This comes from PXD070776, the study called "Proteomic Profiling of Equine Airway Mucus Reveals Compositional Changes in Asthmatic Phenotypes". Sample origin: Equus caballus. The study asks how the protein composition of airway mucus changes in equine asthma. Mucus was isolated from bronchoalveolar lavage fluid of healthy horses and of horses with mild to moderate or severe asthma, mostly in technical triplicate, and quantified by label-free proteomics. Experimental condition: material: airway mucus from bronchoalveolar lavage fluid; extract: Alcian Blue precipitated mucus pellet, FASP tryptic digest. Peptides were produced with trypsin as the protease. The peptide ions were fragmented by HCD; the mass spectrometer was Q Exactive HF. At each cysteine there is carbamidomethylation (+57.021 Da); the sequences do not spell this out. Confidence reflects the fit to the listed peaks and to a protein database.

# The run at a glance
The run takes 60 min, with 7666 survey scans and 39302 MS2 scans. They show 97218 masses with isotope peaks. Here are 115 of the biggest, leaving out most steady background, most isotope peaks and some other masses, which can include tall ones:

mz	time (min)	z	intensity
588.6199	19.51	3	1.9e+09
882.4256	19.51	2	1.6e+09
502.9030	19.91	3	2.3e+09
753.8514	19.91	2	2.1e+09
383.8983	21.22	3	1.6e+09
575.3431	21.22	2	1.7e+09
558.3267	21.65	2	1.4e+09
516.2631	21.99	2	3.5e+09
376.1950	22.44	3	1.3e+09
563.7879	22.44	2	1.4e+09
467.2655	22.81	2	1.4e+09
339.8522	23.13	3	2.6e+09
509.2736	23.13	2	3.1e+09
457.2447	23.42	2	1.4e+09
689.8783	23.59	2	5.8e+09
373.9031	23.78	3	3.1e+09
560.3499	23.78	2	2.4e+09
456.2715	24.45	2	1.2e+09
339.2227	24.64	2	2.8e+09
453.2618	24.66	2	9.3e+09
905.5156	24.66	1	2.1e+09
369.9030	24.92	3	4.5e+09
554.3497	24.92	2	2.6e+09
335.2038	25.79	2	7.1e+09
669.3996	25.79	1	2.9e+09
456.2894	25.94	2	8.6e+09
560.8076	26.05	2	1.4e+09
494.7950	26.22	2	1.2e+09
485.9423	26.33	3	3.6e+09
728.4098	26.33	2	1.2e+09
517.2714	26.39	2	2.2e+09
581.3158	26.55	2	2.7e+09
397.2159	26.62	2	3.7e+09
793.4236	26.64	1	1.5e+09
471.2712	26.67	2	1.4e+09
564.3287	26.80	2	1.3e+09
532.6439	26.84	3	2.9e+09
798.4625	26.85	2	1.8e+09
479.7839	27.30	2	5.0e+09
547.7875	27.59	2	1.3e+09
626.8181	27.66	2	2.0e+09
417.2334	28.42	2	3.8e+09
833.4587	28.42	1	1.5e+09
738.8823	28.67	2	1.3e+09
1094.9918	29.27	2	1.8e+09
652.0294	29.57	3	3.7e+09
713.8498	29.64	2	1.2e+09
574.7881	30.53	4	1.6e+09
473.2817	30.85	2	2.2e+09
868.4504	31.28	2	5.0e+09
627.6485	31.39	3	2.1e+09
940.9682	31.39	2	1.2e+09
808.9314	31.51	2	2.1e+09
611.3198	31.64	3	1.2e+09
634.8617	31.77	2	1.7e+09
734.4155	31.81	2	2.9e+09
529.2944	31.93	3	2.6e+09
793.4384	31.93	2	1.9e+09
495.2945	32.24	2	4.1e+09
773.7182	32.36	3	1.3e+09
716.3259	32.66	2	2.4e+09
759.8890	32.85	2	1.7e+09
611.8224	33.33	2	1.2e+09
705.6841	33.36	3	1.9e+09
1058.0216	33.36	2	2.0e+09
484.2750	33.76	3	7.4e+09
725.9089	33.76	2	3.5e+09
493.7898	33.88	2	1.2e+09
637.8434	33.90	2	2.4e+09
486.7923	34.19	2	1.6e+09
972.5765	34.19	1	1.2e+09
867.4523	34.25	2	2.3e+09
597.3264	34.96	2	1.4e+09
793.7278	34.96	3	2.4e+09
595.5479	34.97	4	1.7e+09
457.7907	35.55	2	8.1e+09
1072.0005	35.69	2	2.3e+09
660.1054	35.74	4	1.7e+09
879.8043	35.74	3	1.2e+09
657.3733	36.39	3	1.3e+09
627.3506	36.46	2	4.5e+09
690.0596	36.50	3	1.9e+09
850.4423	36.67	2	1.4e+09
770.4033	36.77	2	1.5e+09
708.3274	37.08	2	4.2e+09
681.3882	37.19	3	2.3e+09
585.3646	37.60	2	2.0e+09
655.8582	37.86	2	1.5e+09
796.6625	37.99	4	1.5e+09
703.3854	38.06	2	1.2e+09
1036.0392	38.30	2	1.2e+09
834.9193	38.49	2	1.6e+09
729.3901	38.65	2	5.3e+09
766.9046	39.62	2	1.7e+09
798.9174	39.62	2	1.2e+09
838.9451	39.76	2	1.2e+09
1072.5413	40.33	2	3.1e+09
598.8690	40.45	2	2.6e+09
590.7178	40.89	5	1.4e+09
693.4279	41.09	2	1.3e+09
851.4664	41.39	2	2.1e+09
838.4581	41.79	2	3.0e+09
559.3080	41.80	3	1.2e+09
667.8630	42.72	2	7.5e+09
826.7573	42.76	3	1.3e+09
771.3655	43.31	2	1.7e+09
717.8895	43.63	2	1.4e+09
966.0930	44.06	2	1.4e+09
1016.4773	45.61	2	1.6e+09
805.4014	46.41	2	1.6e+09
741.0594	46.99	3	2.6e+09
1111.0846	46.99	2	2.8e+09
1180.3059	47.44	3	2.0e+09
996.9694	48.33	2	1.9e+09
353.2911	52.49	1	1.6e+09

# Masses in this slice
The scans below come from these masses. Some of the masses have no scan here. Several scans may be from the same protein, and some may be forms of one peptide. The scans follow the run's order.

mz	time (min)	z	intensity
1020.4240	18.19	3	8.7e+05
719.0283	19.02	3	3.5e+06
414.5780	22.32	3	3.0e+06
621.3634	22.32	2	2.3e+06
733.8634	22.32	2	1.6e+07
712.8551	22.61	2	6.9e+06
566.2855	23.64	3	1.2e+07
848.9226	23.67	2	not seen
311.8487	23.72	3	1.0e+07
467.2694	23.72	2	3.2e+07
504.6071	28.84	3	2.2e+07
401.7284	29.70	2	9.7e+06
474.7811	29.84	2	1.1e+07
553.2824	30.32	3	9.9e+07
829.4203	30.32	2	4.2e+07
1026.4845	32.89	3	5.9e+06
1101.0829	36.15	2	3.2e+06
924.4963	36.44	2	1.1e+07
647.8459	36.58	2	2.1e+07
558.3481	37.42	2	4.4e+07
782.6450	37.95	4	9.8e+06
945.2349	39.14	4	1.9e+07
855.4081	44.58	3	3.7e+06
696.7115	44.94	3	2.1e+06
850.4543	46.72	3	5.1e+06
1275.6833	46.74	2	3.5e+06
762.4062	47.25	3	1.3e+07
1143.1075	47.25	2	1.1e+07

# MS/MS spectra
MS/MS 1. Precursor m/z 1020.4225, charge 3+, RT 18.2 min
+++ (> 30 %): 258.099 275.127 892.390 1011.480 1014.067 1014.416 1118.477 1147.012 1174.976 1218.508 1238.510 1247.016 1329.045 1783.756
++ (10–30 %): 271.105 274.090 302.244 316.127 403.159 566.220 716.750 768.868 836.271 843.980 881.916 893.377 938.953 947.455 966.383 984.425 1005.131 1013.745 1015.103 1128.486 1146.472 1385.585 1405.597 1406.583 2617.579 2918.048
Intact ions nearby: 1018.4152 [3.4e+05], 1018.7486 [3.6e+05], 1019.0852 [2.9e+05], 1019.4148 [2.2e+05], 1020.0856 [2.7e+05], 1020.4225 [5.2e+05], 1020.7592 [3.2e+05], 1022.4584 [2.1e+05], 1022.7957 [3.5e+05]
Peak annotations: 984.425 y11, 1128.486 y13, 1405.597 y16, 1783.756 y20, 892.390 y20^2, 1146.472 y25^2, 1174.976 y26^2, 1218.508 y27^2, 1247.016 y28^2, 316.127 b4, 403.159 b5, 566.220 b6, 1238.510 y28-NH3^2, 1014.067 prec-H2O^3, 1014.416 prec-NH3^3
First choice: SGGNSYGSGGSSYNPGSHGGYGSGSGGGSSYQGK as its M+1 isotope
ID confidence: 90%
Protein: Interleukin enhancer binding factor 3 (ILF3, F6QJC7)

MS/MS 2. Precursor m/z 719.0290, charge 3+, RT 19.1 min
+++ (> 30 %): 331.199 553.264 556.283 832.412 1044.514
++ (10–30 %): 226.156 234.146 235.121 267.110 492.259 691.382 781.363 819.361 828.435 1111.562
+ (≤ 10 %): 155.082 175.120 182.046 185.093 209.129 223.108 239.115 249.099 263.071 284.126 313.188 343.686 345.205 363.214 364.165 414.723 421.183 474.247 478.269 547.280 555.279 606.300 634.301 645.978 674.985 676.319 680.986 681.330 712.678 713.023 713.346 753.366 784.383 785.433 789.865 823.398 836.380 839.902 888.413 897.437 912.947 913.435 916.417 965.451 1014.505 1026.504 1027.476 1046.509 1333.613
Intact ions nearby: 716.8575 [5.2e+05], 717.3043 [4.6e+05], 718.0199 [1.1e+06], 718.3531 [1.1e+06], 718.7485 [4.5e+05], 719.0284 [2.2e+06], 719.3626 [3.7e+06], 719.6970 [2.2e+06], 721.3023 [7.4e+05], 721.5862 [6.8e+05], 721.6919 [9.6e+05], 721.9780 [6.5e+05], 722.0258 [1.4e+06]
Peak annotations: 234.146 y2, 331.199 y3, 478.269 y4, 691.382 y7, 828.435 y8, 414.723 y8^2, 1014.505 y10, 1111.562 y11, 556.283 y11^2, 832.412 y17^2, 226.156 b2, 363.214 b3, 492.259 b4, 343.686 b6^2, 785.433 b7, 1044.514 b10, 789.865 b16^2, 912.947 b18^2, 313.188 y3-H2O, 547.280 y11-H2O^2, 823.398 y17-H2O^2, 888.413 y18-NH3^2, 209.129 b2-NH3, 345.205 b3-H2O, 474.247 b4-H2O, 1026.504 b10-H2O, 781.363 b16-NH3^2, 713.023 prec-H2O^3, 713.346 prec-NH3^3, 155.082 PG internal, 185.093 PS internal, 235.121 PH internal, 239.115 HE-CO internal, 249.099 HE-H2O internal, 267.110 HE internal, 284.126 PGE internal, 364.165 PHE internal, 421.183 PGEH internal, 553.264 PPVSGD internal
First choice: KPHEPPVSGDPGEHGGVFPSK
ID confidence: 99%
Protein: RING-type E3 ubiquitin transferase (TRIM25, F6TYY3)

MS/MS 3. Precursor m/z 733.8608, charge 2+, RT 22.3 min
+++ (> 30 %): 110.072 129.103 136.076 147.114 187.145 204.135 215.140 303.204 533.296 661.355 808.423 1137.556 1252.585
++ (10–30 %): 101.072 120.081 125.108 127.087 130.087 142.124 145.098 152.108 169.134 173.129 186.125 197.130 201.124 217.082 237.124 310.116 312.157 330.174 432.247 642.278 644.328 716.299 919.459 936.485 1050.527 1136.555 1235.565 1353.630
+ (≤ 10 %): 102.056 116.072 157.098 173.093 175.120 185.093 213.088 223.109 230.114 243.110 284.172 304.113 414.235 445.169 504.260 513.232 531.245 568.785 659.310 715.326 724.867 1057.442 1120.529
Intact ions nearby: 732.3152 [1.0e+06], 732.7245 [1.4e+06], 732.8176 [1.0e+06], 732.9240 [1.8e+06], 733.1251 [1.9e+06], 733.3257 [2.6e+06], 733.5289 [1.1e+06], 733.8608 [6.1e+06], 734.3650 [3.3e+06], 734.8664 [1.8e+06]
Peak annotations: 147.114 y1, 204.135 y2, 303.204 y3, 432.247 y4, 533.296 y5, 661.355 y6, 808.423 y7, 936.485 y8, 1050.527 y9, 1137.556 y10, 1252.585 y11, 1353.630 y12, 215.140 b2, 531.245 b5, 129.103 y1-H2O, 130.087 y1-NH3, 186.125 y2-H2O, 414.235 y4-H2O, 644.328 y6-NH3, 919.459 y8-NH3, 1120.529 y10-NH3, 1235.565 y11-NH3, 197.130 b2-H2O, 312.157 b3-H2O, 513.232 b5-H2O, 642.278 b6-NH3, 187.145 a2, 157.098 VG internal, 217.082 TD internal, 230.114 QT internal, 243.110 NQ internal, 304.113 TDS internal, 445.169 DSNQ internal, 101.072 imm Q, 102.056 imm E, 120.081 imm F
First choice: LTDSNQFQTEVGK
ID confidence: 99%
Protein: Integrin beta (ITGB2, A0A5F5PN54)

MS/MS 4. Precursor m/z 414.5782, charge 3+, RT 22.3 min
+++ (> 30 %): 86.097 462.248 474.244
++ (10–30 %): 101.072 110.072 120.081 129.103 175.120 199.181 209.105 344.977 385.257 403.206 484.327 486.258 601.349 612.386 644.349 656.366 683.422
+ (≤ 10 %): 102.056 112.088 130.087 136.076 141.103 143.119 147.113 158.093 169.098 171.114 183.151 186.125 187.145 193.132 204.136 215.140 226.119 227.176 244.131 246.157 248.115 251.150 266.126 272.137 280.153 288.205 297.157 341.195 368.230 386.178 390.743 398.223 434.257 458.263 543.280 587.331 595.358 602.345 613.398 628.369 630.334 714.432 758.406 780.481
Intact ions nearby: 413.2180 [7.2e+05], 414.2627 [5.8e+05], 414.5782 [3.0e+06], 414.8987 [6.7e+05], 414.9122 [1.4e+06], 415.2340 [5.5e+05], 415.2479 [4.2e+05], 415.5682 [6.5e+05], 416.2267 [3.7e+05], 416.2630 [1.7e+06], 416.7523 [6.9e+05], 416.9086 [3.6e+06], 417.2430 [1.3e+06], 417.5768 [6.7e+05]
Peak annotations: 175.120 y1, 288.205 y2, 385.257 y3, 193.132 y3^2, 484.327 y4, 612.386 y5, 683.422 y6, 780.481 y7, 390.743 y7^2, 209.105 b2, 266.126 b3, 462.248 b5, 280.153 b6^2, 630.334 b7, 758.406 b8, 158.093 y1-NH3, 368.230 y3-NH3, 595.358 y5-NH3, 248.115 b3-H2O, 602.345 a7, 141.103 PA-CO internal, 169.098 PA internal, 226.119 AGP internal, 297.157 PAQ internal, 86.097 imm L/I, 101.072 imm Q, 110.072 imm H, 112.088 imm R-NH3
First choice: HAGPVPAQVPLR
ID confidence: 99%
Protein: EH domain binding protein 1 like 1 (EHBP1L1, A0A9L0RIP8)
Another precursor seems to contribute: KDEILGIANNR [z=3] - 244.131 b2, 403.206 y3, 474.244 y4, 486.258 b4, 587.331 y5, 644.349 y6, 656.366 b6

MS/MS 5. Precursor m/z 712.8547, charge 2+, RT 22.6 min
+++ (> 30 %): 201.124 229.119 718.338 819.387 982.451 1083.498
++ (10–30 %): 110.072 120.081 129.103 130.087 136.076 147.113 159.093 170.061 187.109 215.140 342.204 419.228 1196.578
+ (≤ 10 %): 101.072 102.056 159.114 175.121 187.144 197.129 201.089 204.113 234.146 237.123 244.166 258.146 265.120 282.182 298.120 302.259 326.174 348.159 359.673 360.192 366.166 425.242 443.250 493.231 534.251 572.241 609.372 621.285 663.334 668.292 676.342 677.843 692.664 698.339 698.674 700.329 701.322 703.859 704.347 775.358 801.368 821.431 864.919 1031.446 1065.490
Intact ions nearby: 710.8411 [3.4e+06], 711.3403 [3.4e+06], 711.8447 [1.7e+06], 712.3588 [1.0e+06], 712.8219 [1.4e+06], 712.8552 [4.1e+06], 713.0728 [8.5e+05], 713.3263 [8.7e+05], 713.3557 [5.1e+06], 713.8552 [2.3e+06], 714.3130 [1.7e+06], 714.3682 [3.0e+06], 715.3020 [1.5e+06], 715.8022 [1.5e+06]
Peak annotations: 147.113 y1, 419.228 y4, 534.251 y5, 621.285 y6, 718.338 y7, 359.673 y7^2, 819.387 y8, 982.451 y9, 1083.498 y10, 1196.578 y11, 229.119 b2, 342.204 b3, 443.250 b4, 129.103 y1-H2O, 130.087 y1-NH3, 258.146 y2-NH3, 700.329 y7-H2O, 801.368 y8-H2O, 1065.490 y10-H2O, 425.242 b4-H2O, 201.124 a2, 187.144 IT-CO internal, 197.129 IT-H2O internal, 215.140 IT internal, 237.123 TY-CO internal, 265.120 TY internal, 348.159 TYT-H2O internal, 366.166 TYT internal, 101.072 imm Q, 102.056 imm E, 136.076 imm Y
First choice: VEITYTPSDGSQK
ID confidence: 99%
Protein: isocitrate dehydrogenase (NADP(+)) (IDH1, A0A9L0TM63)

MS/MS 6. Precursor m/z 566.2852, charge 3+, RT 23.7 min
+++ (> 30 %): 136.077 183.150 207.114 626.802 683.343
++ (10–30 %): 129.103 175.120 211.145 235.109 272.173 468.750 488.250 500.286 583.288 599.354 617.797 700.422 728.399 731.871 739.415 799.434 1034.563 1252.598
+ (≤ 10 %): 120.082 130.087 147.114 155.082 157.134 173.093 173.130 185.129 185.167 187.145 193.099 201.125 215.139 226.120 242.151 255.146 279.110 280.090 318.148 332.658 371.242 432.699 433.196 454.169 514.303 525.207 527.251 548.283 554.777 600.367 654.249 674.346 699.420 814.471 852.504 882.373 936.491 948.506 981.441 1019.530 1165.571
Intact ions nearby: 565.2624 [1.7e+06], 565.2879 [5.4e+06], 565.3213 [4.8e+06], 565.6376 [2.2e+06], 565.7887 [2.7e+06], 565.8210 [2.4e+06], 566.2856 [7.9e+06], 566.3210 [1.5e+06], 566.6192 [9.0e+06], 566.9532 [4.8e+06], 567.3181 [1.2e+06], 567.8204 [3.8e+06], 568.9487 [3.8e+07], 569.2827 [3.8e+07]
Peak annotations: 175.120 y1, 272.173 y2, 371.242 y3, 500.286 y4, 599.354 y5, 728.399 y6, 799.434 y7, 936.491 y8, 468.750 y8^2, 554.777 y10^2, 1165.571 y11, 583.288 y11^2, 1252.598 y12, 626.802 y12^2, 683.343 y13^2, 731.871 y14^2, 488.250 y14^3, 235.109 b2, 255.146 y2-NH3, 617.797 y12-H2O^2, 674.346 y13-H2O^2, 207.114 a2, 173.130 IS-CO internal, 183.150 PI-CO internal, 201.125 IS internal, 211.145 PI internal, 527.251 PISGGD internal, 136.077 imm Y
First choice: YAPISGGDHAEVEVPR
ID confidence: 99%
Protein: Tenascin (TNC, A0A3Q2HD92)

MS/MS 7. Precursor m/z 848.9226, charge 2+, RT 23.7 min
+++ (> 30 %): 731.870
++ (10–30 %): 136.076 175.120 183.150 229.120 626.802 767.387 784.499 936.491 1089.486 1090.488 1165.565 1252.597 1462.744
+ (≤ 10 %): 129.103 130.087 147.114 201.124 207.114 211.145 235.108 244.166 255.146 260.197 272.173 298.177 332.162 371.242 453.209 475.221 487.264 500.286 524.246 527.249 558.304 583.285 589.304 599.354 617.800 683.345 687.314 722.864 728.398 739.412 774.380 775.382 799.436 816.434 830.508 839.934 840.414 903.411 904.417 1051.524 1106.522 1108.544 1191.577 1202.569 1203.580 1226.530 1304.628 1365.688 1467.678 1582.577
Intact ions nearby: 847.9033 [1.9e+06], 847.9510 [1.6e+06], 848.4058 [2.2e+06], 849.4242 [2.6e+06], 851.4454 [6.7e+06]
Same neutral mass as scan 6, in a different charge state and at about the same time. Shared peaks include that scan's y7, y8, y11, y11^2, y12, y12^2, y13^2 and y14^2.
Peak annotations: 175.120 y1, 272.173 y2, 371.242 y3, 500.286 y4, 599.354 y5, 728.398 y6, 799.436 y7, 936.491 y8, 1051.524 y9, 1108.544 y10, 1165.565 y11, 583.285 y11^2, 1252.597 y12, 626.802 y12^2, 1365.688 y13, 683.345 y13^2, 1462.744 y14, 731.870 y14^2, 767.387 y15^2, 235.108 b2, 332.162 b3, 589.304 b6, 255.146 y2-NH3, 617.800 y12-H2O^2, 722.864 y14-H2O^2, 207.114 a2, 840.414 prec-NH3^2, 183.150 PI-CO internal, 201.124 IS internal, 211.145 PI internal, 229.120 EV internal, 298.177 PIS internal, 527.249 PISGGD internal, 136.076 imm Y
First choice: YAPISGGDHAEVEVPR
ID confidence: 99%
Protein: Tenascin (TNC, A0A3Q2HD92)

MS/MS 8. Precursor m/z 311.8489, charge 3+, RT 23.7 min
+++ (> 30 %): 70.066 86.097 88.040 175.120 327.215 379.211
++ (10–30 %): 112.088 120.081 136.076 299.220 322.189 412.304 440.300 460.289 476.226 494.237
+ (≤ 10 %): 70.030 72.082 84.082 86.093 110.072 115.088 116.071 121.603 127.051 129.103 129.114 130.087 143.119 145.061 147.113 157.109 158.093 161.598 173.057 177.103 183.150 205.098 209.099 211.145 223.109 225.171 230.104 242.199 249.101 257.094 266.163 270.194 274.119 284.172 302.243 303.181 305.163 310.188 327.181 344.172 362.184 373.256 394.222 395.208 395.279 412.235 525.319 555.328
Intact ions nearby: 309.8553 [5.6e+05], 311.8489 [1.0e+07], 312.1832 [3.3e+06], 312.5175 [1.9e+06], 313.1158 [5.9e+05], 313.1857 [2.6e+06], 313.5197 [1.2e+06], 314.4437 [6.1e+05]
Peak annotations: 175.120 y1, 322.189 y2, 161.598 y2^2, 379.211 y3, 494.237 y4, 270.194 b2, 327.215 b3, 440.300 b4, 555.328 b5, 157.109 y1-H2O, 158.093 y1-NH3, 305.163 y2-NH3, 362.184 y3-NH3, 476.226 y4-H2O, 310.188 b3-NH3, 129.114 a1, 242.199 a2, 299.220 a3, 412.304 a4, 145.061 DG-CO internal, 173.057 DG internal, 177.103 GF-CO internal, 205.098 GF internal, 86.097 imm L/I, 88.040 imm D, 112.088 imm R-NH3, 120.081 imm F
First choice: RLGLDGFR
ID confidence: 99%
Protein: lysozyme (LYZ, F7CU94)

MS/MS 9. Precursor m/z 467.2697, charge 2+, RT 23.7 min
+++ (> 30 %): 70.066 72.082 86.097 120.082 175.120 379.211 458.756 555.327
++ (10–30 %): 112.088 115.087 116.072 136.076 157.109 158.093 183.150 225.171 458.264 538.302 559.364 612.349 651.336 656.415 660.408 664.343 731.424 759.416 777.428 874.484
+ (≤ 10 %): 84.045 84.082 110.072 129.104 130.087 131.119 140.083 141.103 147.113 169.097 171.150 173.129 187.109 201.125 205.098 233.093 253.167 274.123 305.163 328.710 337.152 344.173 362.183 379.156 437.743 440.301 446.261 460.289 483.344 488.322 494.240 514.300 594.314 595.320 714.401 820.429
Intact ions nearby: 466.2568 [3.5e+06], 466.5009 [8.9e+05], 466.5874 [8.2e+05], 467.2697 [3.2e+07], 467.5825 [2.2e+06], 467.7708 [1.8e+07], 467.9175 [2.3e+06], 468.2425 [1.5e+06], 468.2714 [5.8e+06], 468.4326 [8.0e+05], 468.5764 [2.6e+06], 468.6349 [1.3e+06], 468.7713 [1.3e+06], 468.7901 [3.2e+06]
The same neutral mass as scan 8, in a different charge state and at about the same time. Shared peaks include that scan's b4, b5, y1, y3 and y4.
Peak annotations: 175.120 y1, 379.211 y3, 494.240 y4, 664.343 y6, 777.428 y7, 440.301 b4, 555.327 b5, 612.349 b6, 759.416 b7, 157.109 y1-H2O, 158.093 y1-NH3, 305.163 y2-NH3, 362.183 y3-NH3, 253.167 b2-NH3, 538.302 b5-NH3, 595.320 b6-NH3, 731.424 a7, 458.264 prec-H2O^2, 458.756 prec-NH3^2, 205.098 GF internal, 86.097 imm L/I, 112.088 imm R-NH3, 120.082 imm F
First choice: RLGLDGFR
ID confidence: 99%
Protein: lysozyme (LYZ, F7CU94)

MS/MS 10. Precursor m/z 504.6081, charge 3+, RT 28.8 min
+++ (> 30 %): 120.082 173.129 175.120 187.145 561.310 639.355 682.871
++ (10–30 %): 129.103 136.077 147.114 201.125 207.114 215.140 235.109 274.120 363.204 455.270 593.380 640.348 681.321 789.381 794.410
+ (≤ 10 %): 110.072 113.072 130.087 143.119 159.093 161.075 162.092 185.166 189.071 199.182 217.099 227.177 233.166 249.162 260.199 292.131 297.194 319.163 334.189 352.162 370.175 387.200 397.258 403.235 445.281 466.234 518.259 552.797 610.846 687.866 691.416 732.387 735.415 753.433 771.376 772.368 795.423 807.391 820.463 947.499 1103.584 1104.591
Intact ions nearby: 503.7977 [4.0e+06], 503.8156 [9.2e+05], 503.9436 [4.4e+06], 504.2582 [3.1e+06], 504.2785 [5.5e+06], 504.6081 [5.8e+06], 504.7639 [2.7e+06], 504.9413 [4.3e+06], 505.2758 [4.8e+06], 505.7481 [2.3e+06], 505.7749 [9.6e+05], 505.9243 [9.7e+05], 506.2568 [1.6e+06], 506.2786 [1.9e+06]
Peak annotations: none
First choice: not identified

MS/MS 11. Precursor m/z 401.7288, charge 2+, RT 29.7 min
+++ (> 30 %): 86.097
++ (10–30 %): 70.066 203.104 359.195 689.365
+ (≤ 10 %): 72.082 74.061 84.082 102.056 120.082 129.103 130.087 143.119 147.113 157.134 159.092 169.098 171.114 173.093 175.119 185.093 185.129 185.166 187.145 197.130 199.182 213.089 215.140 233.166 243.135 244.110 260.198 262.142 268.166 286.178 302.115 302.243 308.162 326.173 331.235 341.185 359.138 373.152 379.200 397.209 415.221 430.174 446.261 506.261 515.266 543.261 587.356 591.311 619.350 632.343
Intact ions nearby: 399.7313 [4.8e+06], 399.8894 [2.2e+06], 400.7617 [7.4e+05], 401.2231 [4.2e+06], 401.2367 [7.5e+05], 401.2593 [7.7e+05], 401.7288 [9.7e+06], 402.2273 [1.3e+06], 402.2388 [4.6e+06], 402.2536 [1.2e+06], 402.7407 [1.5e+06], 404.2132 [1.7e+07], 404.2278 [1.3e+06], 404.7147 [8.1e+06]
Peak annotations: 147.113 y1, 260.198 y2, 331.235 y3, 446.261 y4, 632.343 y5, 689.365 y6, 171.114 b2, 543.261 b5, 129.103 y1-H2O, 130.087 y1-NH3, 308.162 y5-NH3^2, 143.119 a2, 515.266 a5, 157.134 AL-CO internal, 185.129 AL internal, 244.110 GW internal, 302.115 WD internal, 359.138 GWD internal, 373.152 WDA internal, 430.174 GWDA internal, 84.082 imm K-NH3, 86.097 imm L/I, 159.092 imm W
First choice: LGWDALK
ID confidence: 99%
Protein: Tenascin (TNC, A0A3Q2HD92)

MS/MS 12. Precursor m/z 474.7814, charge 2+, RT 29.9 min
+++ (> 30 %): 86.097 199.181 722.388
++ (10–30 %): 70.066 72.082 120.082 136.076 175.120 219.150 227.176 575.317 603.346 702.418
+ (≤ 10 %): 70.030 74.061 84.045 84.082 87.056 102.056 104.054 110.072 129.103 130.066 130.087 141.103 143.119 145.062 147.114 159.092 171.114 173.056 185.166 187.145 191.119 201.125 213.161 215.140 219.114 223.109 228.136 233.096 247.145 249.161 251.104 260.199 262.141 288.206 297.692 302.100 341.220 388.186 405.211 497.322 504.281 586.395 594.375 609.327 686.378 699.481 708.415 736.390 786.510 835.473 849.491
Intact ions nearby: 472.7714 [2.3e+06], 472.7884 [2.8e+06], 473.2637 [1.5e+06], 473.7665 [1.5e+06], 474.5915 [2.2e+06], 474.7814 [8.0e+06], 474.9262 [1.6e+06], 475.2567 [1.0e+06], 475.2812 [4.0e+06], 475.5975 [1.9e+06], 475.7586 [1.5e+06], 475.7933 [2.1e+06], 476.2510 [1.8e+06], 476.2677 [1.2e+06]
Peak annotations: 175.120 y1, 405.211 y3, 504.281 y4, 575.317 y5, 722.388 y6, 835.473 y7, 227.176 b2, 388.186 y3-NH3, 199.181 a2, 143.119 AV-CO internal, 171.114 AV internal, 191.119 FA-CO internal, 201.125 VT internal, 219.114 FA internal, 72.082 imm V, 74.061 imm T, 84.045 imm E-H2O, 86.097 imm L/I, 102.056 imm E, 120.082 imm F
First choice: LIFAVTER
ID confidence: 99%
Protein: Integrin beta (ITGB2, A0A5F5PN54)

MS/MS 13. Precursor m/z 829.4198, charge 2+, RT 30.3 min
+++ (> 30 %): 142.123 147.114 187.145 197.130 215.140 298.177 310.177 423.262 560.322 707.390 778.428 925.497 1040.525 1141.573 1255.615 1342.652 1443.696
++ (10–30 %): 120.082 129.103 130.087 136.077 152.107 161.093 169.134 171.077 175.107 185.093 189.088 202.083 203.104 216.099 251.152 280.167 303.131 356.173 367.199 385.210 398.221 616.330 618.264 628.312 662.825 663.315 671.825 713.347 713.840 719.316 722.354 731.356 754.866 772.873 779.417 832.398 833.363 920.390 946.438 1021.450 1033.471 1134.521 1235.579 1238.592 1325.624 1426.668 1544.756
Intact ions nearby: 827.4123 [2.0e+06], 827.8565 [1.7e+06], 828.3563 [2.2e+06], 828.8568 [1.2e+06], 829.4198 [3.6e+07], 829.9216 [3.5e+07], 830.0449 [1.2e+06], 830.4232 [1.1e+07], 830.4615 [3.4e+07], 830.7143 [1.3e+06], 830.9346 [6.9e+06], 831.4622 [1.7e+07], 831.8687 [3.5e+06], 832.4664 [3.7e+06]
Peak annotations: 147.114 y1, 310.177 y2, 423.262 y3, 560.322 y4, 707.390 y5, 778.428 y6, 925.497 y7, 1040.525 y8, 1141.573 y9, 1255.615 y10, 628.312 y10^2, 1342.652 y11, 671.825 y11^2, 1443.696 y12, 722.354 y12^2, 1544.756 y13, 772.873 y13^2, 215.140 b2, 1235.579 b11, 129.103 y1-H2O, 130.087 y1-NH3, 1238.592 y10-NH3, 1325.624 y11-NH3, 662.825 y11-H2O^2, 663.315 y11-NH3^2, 1426.668 y12-NH3, 713.347 y12-H2O^2, 713.840 y12-NH3^2, 197.130 b2-H2O, 298.177 b3-H2O, 385.210 b4-H2O, 187.145 a2, 161.093 TS-CO internal, 171.077 TS-H2O internal, 175.107 TT-CO internal, 185.093 TT-H2O internal, 189.088 TS internal, 202.083 SN internal, 203.104 TT internal, 216.099 NT internal, 251.152 HL internal, 303.131 TSN internal, 356.173 AFH internal, 398.221 FHL internal, 120.082 imm F, 136.077 imm Y
First choice: LTTSNTDFAFHLYK
ID confidence: 99%
Protein: Serpin family A member 3 (SERPINA3, F6ZLR1)

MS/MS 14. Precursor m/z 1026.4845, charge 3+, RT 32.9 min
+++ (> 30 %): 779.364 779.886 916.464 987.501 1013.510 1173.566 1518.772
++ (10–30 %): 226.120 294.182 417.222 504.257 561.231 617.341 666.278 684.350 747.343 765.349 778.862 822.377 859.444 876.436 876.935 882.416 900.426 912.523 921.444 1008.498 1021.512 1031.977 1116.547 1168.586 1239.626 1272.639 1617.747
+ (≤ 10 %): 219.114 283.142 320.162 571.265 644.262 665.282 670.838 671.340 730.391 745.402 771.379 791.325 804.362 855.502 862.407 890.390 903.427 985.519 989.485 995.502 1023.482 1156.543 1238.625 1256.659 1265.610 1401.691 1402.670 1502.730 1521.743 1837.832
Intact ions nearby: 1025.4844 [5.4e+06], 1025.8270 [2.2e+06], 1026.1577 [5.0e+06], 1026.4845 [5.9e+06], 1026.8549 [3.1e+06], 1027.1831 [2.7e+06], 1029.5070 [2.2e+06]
Peak annotations: 417.222 y4, 504.257 y5, 617.341 y6, 745.402 y7, 859.444 y8, 916.464 y9, 987.501 y10, 1116.547 y11, 1173.566 y12, 1272.639 y13, 1401.691 y14, 1502.730 y15, 1617.747 y16, 1837.832 y18, 1031.977 y20^2, 571.265 b6, 684.350 b7, 771.379 b8, 900.426 b9, 1013.510 b10, 1238.625 b12, 1156.543 y12-NH3, 882.416 b9-H2O, 995.502 b10-H2O, 778.862 b15-NH3^2, 985.519 a10, 226.120 PQ internal, 283.142 PQG internal, 561.231 PQGYD internal, 779.364 b15-NH3^2 13C, 1239.626 b12 13C
First choice: AGAHSFISELPQGYDTEVGEAGNQLSGGQR as its M+2 isotope
ID confidence: 85%
Protein: Antigen peptide transporter 1 (TAP1, A0A1W1GCK8)

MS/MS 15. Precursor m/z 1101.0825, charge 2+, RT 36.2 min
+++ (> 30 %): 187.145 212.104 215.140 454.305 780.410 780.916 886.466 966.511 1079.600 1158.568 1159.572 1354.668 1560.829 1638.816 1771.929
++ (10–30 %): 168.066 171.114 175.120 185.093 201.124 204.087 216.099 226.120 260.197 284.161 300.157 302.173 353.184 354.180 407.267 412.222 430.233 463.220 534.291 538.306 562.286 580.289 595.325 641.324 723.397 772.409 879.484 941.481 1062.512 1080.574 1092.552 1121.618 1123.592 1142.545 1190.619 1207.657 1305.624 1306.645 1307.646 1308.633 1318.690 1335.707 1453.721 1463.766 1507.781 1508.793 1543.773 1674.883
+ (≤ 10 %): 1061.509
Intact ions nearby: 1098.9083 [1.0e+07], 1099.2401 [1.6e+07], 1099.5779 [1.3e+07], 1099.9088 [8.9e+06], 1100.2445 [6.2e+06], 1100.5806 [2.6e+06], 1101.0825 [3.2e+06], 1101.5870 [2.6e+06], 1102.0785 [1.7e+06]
Peak annotations: 260.197 y2, 407.267 y3, 538.306 y4, 723.397 y6, 780.410 y7, 879.484 y8, 966.511 y9, 1079.600 y10, 1207.657 y11, 1335.707 y12, 1463.766 y13, 1560.829 y14, 780.916 y14^2, 1674.883 y15, 1771.929 y16, 886.466 y16^2, 215.140 b2, 302.173 b3, 430.233 b4, 641.324 b6, 1190.619 y11-NH3, 595.325 y11-H2O^2, 1318.690 y12-NH3, 772.409 y14-NH3^2, 941.481 y17-H2O^2, 284.161 b3-H2O, 412.222 b4-H2O, 187.145 a2, 1092.552 prec-NH3^2, 201.124 LS internal, 212.104 PN internal, 216.099 SQ internal, 226.120 QP internal, 354.180 PQQ internal
First choice: TLSQPNPQQQLSVGNAMFLK
ID confidence: 99%
Protein: Serpin family A member 3 (SERPINA3, F6ZLR1)

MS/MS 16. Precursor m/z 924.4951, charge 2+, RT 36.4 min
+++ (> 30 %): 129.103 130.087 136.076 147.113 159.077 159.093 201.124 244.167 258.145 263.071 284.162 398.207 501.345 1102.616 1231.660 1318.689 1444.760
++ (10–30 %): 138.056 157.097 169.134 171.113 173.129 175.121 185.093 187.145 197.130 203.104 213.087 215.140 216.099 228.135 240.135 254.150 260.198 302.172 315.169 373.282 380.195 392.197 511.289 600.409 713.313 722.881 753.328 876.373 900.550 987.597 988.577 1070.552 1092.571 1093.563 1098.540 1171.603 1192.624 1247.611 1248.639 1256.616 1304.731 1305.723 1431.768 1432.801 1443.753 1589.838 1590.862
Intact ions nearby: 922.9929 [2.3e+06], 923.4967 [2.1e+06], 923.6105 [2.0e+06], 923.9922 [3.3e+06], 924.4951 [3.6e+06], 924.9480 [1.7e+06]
Peak annotations: 147.113 y1, 260.198 y2, 373.282 y3, 501.345 y4, 600.409 y5, 900.550 y8, 987.597 y9, 1102.616 y10, 1231.660 y11, 1318.689 y12, 1431.768 y13, 1589.838 y15, 159.077 b2, 258.145 b3, 315.169 b4, 129.103 y1-H2O, 130.087 y1-NH3, 240.135 b3-H2O, 398.207 b5-H2O, 511.289 b6-H2O, 228.135 AVG internal, 284.162 TLS-H2O internal, 302.172 TLS internal
First choice: SAVGTLSEDSSNVVQLIK as its M+1 isotope
ID confidence: 99%
Protein: Integrin beta (ITGB2, A0A5F5PN54)

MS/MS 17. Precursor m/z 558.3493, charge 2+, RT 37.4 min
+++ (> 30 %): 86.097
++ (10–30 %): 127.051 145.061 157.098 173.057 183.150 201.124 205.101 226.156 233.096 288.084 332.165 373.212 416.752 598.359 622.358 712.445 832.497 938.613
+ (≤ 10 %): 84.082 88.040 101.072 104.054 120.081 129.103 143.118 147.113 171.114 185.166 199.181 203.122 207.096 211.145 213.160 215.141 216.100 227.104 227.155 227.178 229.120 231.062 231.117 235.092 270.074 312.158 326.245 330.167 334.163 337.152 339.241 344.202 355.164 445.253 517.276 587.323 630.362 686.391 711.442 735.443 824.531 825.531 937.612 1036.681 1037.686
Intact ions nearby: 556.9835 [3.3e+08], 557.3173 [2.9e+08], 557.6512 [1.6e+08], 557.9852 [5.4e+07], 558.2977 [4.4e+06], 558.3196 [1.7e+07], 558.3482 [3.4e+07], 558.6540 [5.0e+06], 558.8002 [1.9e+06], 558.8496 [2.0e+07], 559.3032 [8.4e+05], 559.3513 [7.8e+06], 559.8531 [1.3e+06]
Peak annotations: 147.113 y1, 622.358 y5, 735.443 y6, 832.497 y7, 416.752 y7^2, 171.114 b2, 129.103 y1-H2O, 143.118 a2, 587.323 PITFQ internal, 686.391 PITFQV internal, 84.082 imm K-NH3, 86.097 imm L/I, 101.072 imm Q, 120.081 imm F
First choice: IGIPITFQVK
ID confidence: 99%
Protein: Integrin beta (ITGB2, A0A5F5PN54)
Another precursor seems to contribute: GDDITMVLILPKPEK [z=3] - 173.057 b2, 288.084 b3, 373.212 y3, 598.359 y5, 711.442 y6, 824.531 y7, 937.612 y8, 1036.681 y9

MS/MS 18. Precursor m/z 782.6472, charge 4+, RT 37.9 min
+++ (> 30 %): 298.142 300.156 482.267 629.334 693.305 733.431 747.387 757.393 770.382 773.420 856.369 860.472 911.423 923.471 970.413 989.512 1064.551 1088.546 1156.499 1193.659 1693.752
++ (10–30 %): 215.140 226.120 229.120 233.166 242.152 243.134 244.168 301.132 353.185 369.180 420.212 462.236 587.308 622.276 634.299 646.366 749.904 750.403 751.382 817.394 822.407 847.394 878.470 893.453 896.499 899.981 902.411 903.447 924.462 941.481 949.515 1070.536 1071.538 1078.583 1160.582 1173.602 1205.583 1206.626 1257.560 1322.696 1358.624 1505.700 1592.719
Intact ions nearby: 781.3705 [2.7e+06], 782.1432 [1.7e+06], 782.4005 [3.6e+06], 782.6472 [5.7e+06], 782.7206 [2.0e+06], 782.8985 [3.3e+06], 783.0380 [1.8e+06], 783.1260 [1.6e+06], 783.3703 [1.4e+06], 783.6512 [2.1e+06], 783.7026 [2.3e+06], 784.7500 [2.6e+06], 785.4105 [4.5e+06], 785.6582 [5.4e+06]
Peak annotations: none
First choice: no confident match

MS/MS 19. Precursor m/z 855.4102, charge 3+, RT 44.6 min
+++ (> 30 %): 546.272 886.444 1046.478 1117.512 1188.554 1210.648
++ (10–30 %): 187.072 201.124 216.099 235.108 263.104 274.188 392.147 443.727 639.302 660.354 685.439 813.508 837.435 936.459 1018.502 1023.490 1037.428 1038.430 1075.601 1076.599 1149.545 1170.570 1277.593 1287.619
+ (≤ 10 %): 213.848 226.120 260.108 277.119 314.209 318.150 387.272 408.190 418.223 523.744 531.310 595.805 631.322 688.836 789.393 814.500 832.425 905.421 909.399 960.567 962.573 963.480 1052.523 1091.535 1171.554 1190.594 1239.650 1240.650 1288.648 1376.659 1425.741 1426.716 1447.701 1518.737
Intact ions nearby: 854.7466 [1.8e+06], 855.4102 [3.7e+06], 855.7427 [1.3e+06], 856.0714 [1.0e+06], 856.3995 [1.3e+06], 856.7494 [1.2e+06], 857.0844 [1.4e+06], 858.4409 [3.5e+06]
Peak annotations: 418.223 y3, 531.310 y4, 660.354 y5, 789.393 y6, 886.444 y7, 443.727 y7^2, 1046.478 y8, 523.744 y8^2, 1117.512 y9, 1188.554 y10, 1287.619 y11, 187.072 b2, 905.421 b9, 1018.502 b10, 1149.545 b11, 1277.593 b12, 639.302 b12^2, 1376.659 b13, 688.836 b13^2, 1447.701 b14, 1518.737 b15, 226.120 PQ internal, 260.108 MQ internal
First choice: DAPQDGLHALMQVAACPEEIGWR
ID confidence: 99%
Protein: Integrin beta (ITGB2, A0A5F5PN54)

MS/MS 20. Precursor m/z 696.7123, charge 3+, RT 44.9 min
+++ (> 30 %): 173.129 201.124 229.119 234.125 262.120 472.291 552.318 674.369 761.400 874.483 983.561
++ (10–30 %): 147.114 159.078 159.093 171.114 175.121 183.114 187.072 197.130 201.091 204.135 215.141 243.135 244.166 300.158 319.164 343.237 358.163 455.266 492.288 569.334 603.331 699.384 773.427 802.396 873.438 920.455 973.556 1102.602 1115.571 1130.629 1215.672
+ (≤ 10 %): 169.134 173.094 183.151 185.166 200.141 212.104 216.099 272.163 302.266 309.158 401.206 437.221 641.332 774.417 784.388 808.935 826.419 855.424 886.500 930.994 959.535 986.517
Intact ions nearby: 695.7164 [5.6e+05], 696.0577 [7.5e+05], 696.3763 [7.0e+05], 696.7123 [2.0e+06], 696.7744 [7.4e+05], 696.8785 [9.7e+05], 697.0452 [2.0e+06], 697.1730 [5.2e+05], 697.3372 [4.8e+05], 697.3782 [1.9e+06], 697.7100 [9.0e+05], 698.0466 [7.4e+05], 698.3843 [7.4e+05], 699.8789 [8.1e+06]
Peak annotations: 175.121 y1, 472.291 y4, 603.331 y5, 674.369 y6, 761.400 y7, 874.483 y8, 973.556 y9, 1102.602 y10, 1215.672 y11, 201.124 b2, 272.163 b3, 401.206 b4, 802.396 b8, 873.438 b9, 986.517 b10, 1115.571 b11, 455.266 y4-NH3, 183.114 b2-H2O, 784.388 b8-H2O, 855.424 b9-H2O, 173.129 a2, 244.166 a3, 159.078 SA internal, 171.114 VA internal, 215.141 IE-CO internal, 216.099 SQ internal, 229.119 EV internal, 243.135 IE internal
First choice: SLAESSQVAIEVLSAMPTVR
ID confidence: 99%
Protein: Antigen peptide transporter 1 (TAP1, A0A1W1GCK8)

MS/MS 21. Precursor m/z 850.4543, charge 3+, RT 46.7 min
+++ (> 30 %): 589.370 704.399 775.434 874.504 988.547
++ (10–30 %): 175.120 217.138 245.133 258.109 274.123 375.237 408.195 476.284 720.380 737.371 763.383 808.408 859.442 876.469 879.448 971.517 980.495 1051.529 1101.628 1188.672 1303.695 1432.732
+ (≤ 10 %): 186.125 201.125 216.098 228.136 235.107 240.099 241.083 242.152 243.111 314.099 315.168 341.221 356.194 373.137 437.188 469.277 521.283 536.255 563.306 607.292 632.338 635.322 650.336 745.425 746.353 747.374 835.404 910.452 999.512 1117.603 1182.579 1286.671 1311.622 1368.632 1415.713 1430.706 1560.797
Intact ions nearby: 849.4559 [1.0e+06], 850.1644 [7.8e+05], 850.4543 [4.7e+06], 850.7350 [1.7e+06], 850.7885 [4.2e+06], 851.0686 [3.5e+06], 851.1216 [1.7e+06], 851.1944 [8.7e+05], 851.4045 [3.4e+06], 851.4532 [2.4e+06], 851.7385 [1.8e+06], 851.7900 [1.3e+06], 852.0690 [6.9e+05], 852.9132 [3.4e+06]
Peak annotations: 175.120 y1, 375.237 y3, 476.284 y4, 589.370 y5, 704.399 y6, 775.434 y7, 874.504 y8, 988.547 y9, 1101.628 y10, 1188.672 y11, 1303.695 y12, 1432.732 y13, 1560.797 y14, 245.133 b2, 408.195 b3, 521.283 b4, 635.322 b5, 763.383 b6, 876.469 b7, 1117.603 b9, 971.517 y9-NH3, 1286.671 y12-NH3, 1415.713 y13-NH3, 746.353 b6-NH3, 859.442 b7-NH3, 1430.706 b12-H2O, 217.138 a2, 201.125 SL internal, 228.136 LN internal, 240.099 QE-H2O internal, 242.152 QL internal, 243.111 NQ internal, 258.109 QE internal, 315.168 SLN internal, 356.194 LNQ internal, 373.137 QED internal, 469.277 LNQL internal
First choice: IMYLNQLLQEDSLNVADLTSLR
ID confidence: 99%
Protein: Proteasome activator complex subunit 2 (PSME2, A0A5F5PV20)

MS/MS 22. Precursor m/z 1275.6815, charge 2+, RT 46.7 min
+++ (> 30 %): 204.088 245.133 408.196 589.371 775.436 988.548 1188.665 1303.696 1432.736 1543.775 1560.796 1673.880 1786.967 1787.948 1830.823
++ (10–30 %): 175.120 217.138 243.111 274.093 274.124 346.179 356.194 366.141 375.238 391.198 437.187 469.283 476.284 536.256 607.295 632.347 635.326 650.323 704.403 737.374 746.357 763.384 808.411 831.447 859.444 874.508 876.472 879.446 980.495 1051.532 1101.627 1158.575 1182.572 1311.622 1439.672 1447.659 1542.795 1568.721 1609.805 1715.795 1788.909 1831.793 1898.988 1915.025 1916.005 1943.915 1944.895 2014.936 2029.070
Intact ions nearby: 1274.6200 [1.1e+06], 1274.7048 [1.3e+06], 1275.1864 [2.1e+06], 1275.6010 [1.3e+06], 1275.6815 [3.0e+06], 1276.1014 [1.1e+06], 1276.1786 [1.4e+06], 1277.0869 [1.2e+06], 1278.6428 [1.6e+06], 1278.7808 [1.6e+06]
Peak annotations: 175.120 y1, 375.238 y3, 476.284 y4, 589.371 y5, 704.403 y6, 775.436 y7, 874.508 y8, 988.548 y9, 1101.627 y10, 1188.665 y11, 1303.696 y12, 1432.736 y13, 1560.796 y14, 1673.880 y15, 1786.967 y16, 1915.025 y17, 2029.070 y18, 245.133 b2, 408.196 b3, 635.326 b5, 763.384 b6, 876.472 b7, 1542.795 y14-H2O, 746.357 b6-NH3, 859.444 b7-NH3, 217.138 a2, 243.111 NQ internal, 356.194 LNQ internal, 391.198 YLN internal, 469.283 LNQL internal
First choice: IMYLNQLLQEDSLNVADLTSLR as its M+1 isotope
ID confidence: 99%
Protein: Proteasome activator complex subunit 2 (PSME2, A0A5F5PV20)

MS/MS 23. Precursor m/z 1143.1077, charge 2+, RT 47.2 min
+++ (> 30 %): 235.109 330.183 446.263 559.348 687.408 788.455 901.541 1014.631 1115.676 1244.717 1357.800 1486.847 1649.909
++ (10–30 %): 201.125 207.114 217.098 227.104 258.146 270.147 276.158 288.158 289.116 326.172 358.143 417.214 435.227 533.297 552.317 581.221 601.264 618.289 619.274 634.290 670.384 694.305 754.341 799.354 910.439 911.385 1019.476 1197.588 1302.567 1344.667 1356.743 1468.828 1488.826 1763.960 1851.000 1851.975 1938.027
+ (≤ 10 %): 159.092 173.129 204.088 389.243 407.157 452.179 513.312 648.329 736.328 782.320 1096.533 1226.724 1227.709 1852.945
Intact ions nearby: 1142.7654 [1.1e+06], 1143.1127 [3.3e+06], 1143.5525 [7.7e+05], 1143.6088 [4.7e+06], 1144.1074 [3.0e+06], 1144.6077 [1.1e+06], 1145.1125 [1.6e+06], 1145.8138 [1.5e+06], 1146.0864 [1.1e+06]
Peak annotations: 276.158 y2, 389.243 y3, 446.263 y4, 559.348 y5, 687.408 y6, 788.455 y7, 901.541 y8, 1014.631 y9, 1115.676 y10, 1244.717 y11, 1357.800 y12, 1486.847 y13, 1649.909 y14, 1763.960 y15, 1851.000 y16, 1938.027 y17, 235.109 b2, 435.227 b4, 258.146 y2-H2O, 670.384 y6-NH3, 1468.828 y13-H2O, 217.098 b2-H2O, 330.183 b3-H2O, 417.214 b4-H2O, 618.289 b6-H2O, 619.274 b6-NH3, 911.385 b8-NH3, 207.114 a2, 173.129 SI-CO internal, 201.125 SI internal, 270.147 SIS-H2O internal, 288.158 SIS internal, 289.116 SSN internal, 407.157 NYE internal, 452.179 SSNY internal
First choice: FSISSNYELETILTQLGIEK
ID confidence: 99%
Protein: Serpin family A member 3 (SERPINA3, F6ZLR1)

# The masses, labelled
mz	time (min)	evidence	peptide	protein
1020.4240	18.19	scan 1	SGGNSYGSGGSSYNPGSHGGYGSGSGGGSSYQGK as its M+1 isotope	ILF3
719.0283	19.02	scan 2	KPHEPPVSGDPGEHGGVFPSK	TRIM25
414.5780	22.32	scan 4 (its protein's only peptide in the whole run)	HAGPVPAQVPLR	EHBP1L1 (rests on one peptide)
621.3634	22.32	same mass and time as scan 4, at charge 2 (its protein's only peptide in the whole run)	HAGPVPAQVPLR	EHBP1L1 (rests on one peptide)
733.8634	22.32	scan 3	LTDSNQFQTEVGK	ITGB2
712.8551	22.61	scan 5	VEITYTPSDGSQK	IDH1
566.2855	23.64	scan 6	YAPISGGDHAEVEVPR	TNC
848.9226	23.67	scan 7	YAPISGGDHAEVEVPR	TNC
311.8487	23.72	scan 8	RLGLDGFR	LYZ
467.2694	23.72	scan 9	RLGLDGFR	LYZ
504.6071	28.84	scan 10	unknown	-
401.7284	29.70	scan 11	LGWDALK	TNC
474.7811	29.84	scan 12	LIFAVTER	ITGB2
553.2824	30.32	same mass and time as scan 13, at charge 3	LTTSNTDFAFHLYK	SERPINA3
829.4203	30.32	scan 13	LTTSNTDFAFHLYK	SERPINA3
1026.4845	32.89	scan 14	AGAHSFISELPQGYDTEVGEAGNQLSGGQR as its M+2 isotope	TAP1
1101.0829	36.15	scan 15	TLSQPNPQQQLSVGNAMFLK	SERPINA3
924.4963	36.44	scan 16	SAVGTLSEDSSNVVQLIK as its M+1 isotope	ITGB2
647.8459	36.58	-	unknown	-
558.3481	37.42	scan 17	IGIPITFQVK	ITGB2
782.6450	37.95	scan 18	unknown	-
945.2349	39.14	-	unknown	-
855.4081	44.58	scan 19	DAPQDGLHALMQVAACPEEIGWR	ITGB2
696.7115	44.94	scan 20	SLAESSQVAIEVLSAMPTVR	TAP1
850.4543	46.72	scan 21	IMYLNQLLQEDSLNVADLTSLR	PSME2
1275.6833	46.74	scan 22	IMYLNQLLQEDSLNVADLTSLR as its M+1 isotope	PSME2
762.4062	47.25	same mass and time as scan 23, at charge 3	FSISSNYELETILTQLGIEK	SERPINA3
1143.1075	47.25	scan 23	FSISSNYELETILTQLGIEK	SERPINA3

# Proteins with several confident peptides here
- Scans 3, 12, 16, 17 and 19: 5 peptides of Integrin beta (ITGB2, A0A5F5PN54). These scans cover residues 303-315, 323-345, 410-417, 432-449 and 497-506 of its 862 residues.
- Scans 6, 7 and 11: 2 peptides of Tenascin (TNC, A0A3Q2HD92). These scans cover residues 927-942 and 1176-1182 of its 2384 residues.
- Scans 13, 15 and 23: 3 peptides of Serpin family A member 3 (SERPINA3, F6ZLR1). These scans cover residues 99-112, 175-194 and 366-385 of its 474 residues.
- Scans 14 and 20: 2 peptides of Antigen peptide transporter 1 (TAP1, A0A1W1GCK8). These scans cover residues 359-378 and 619-648 of its 750 residues.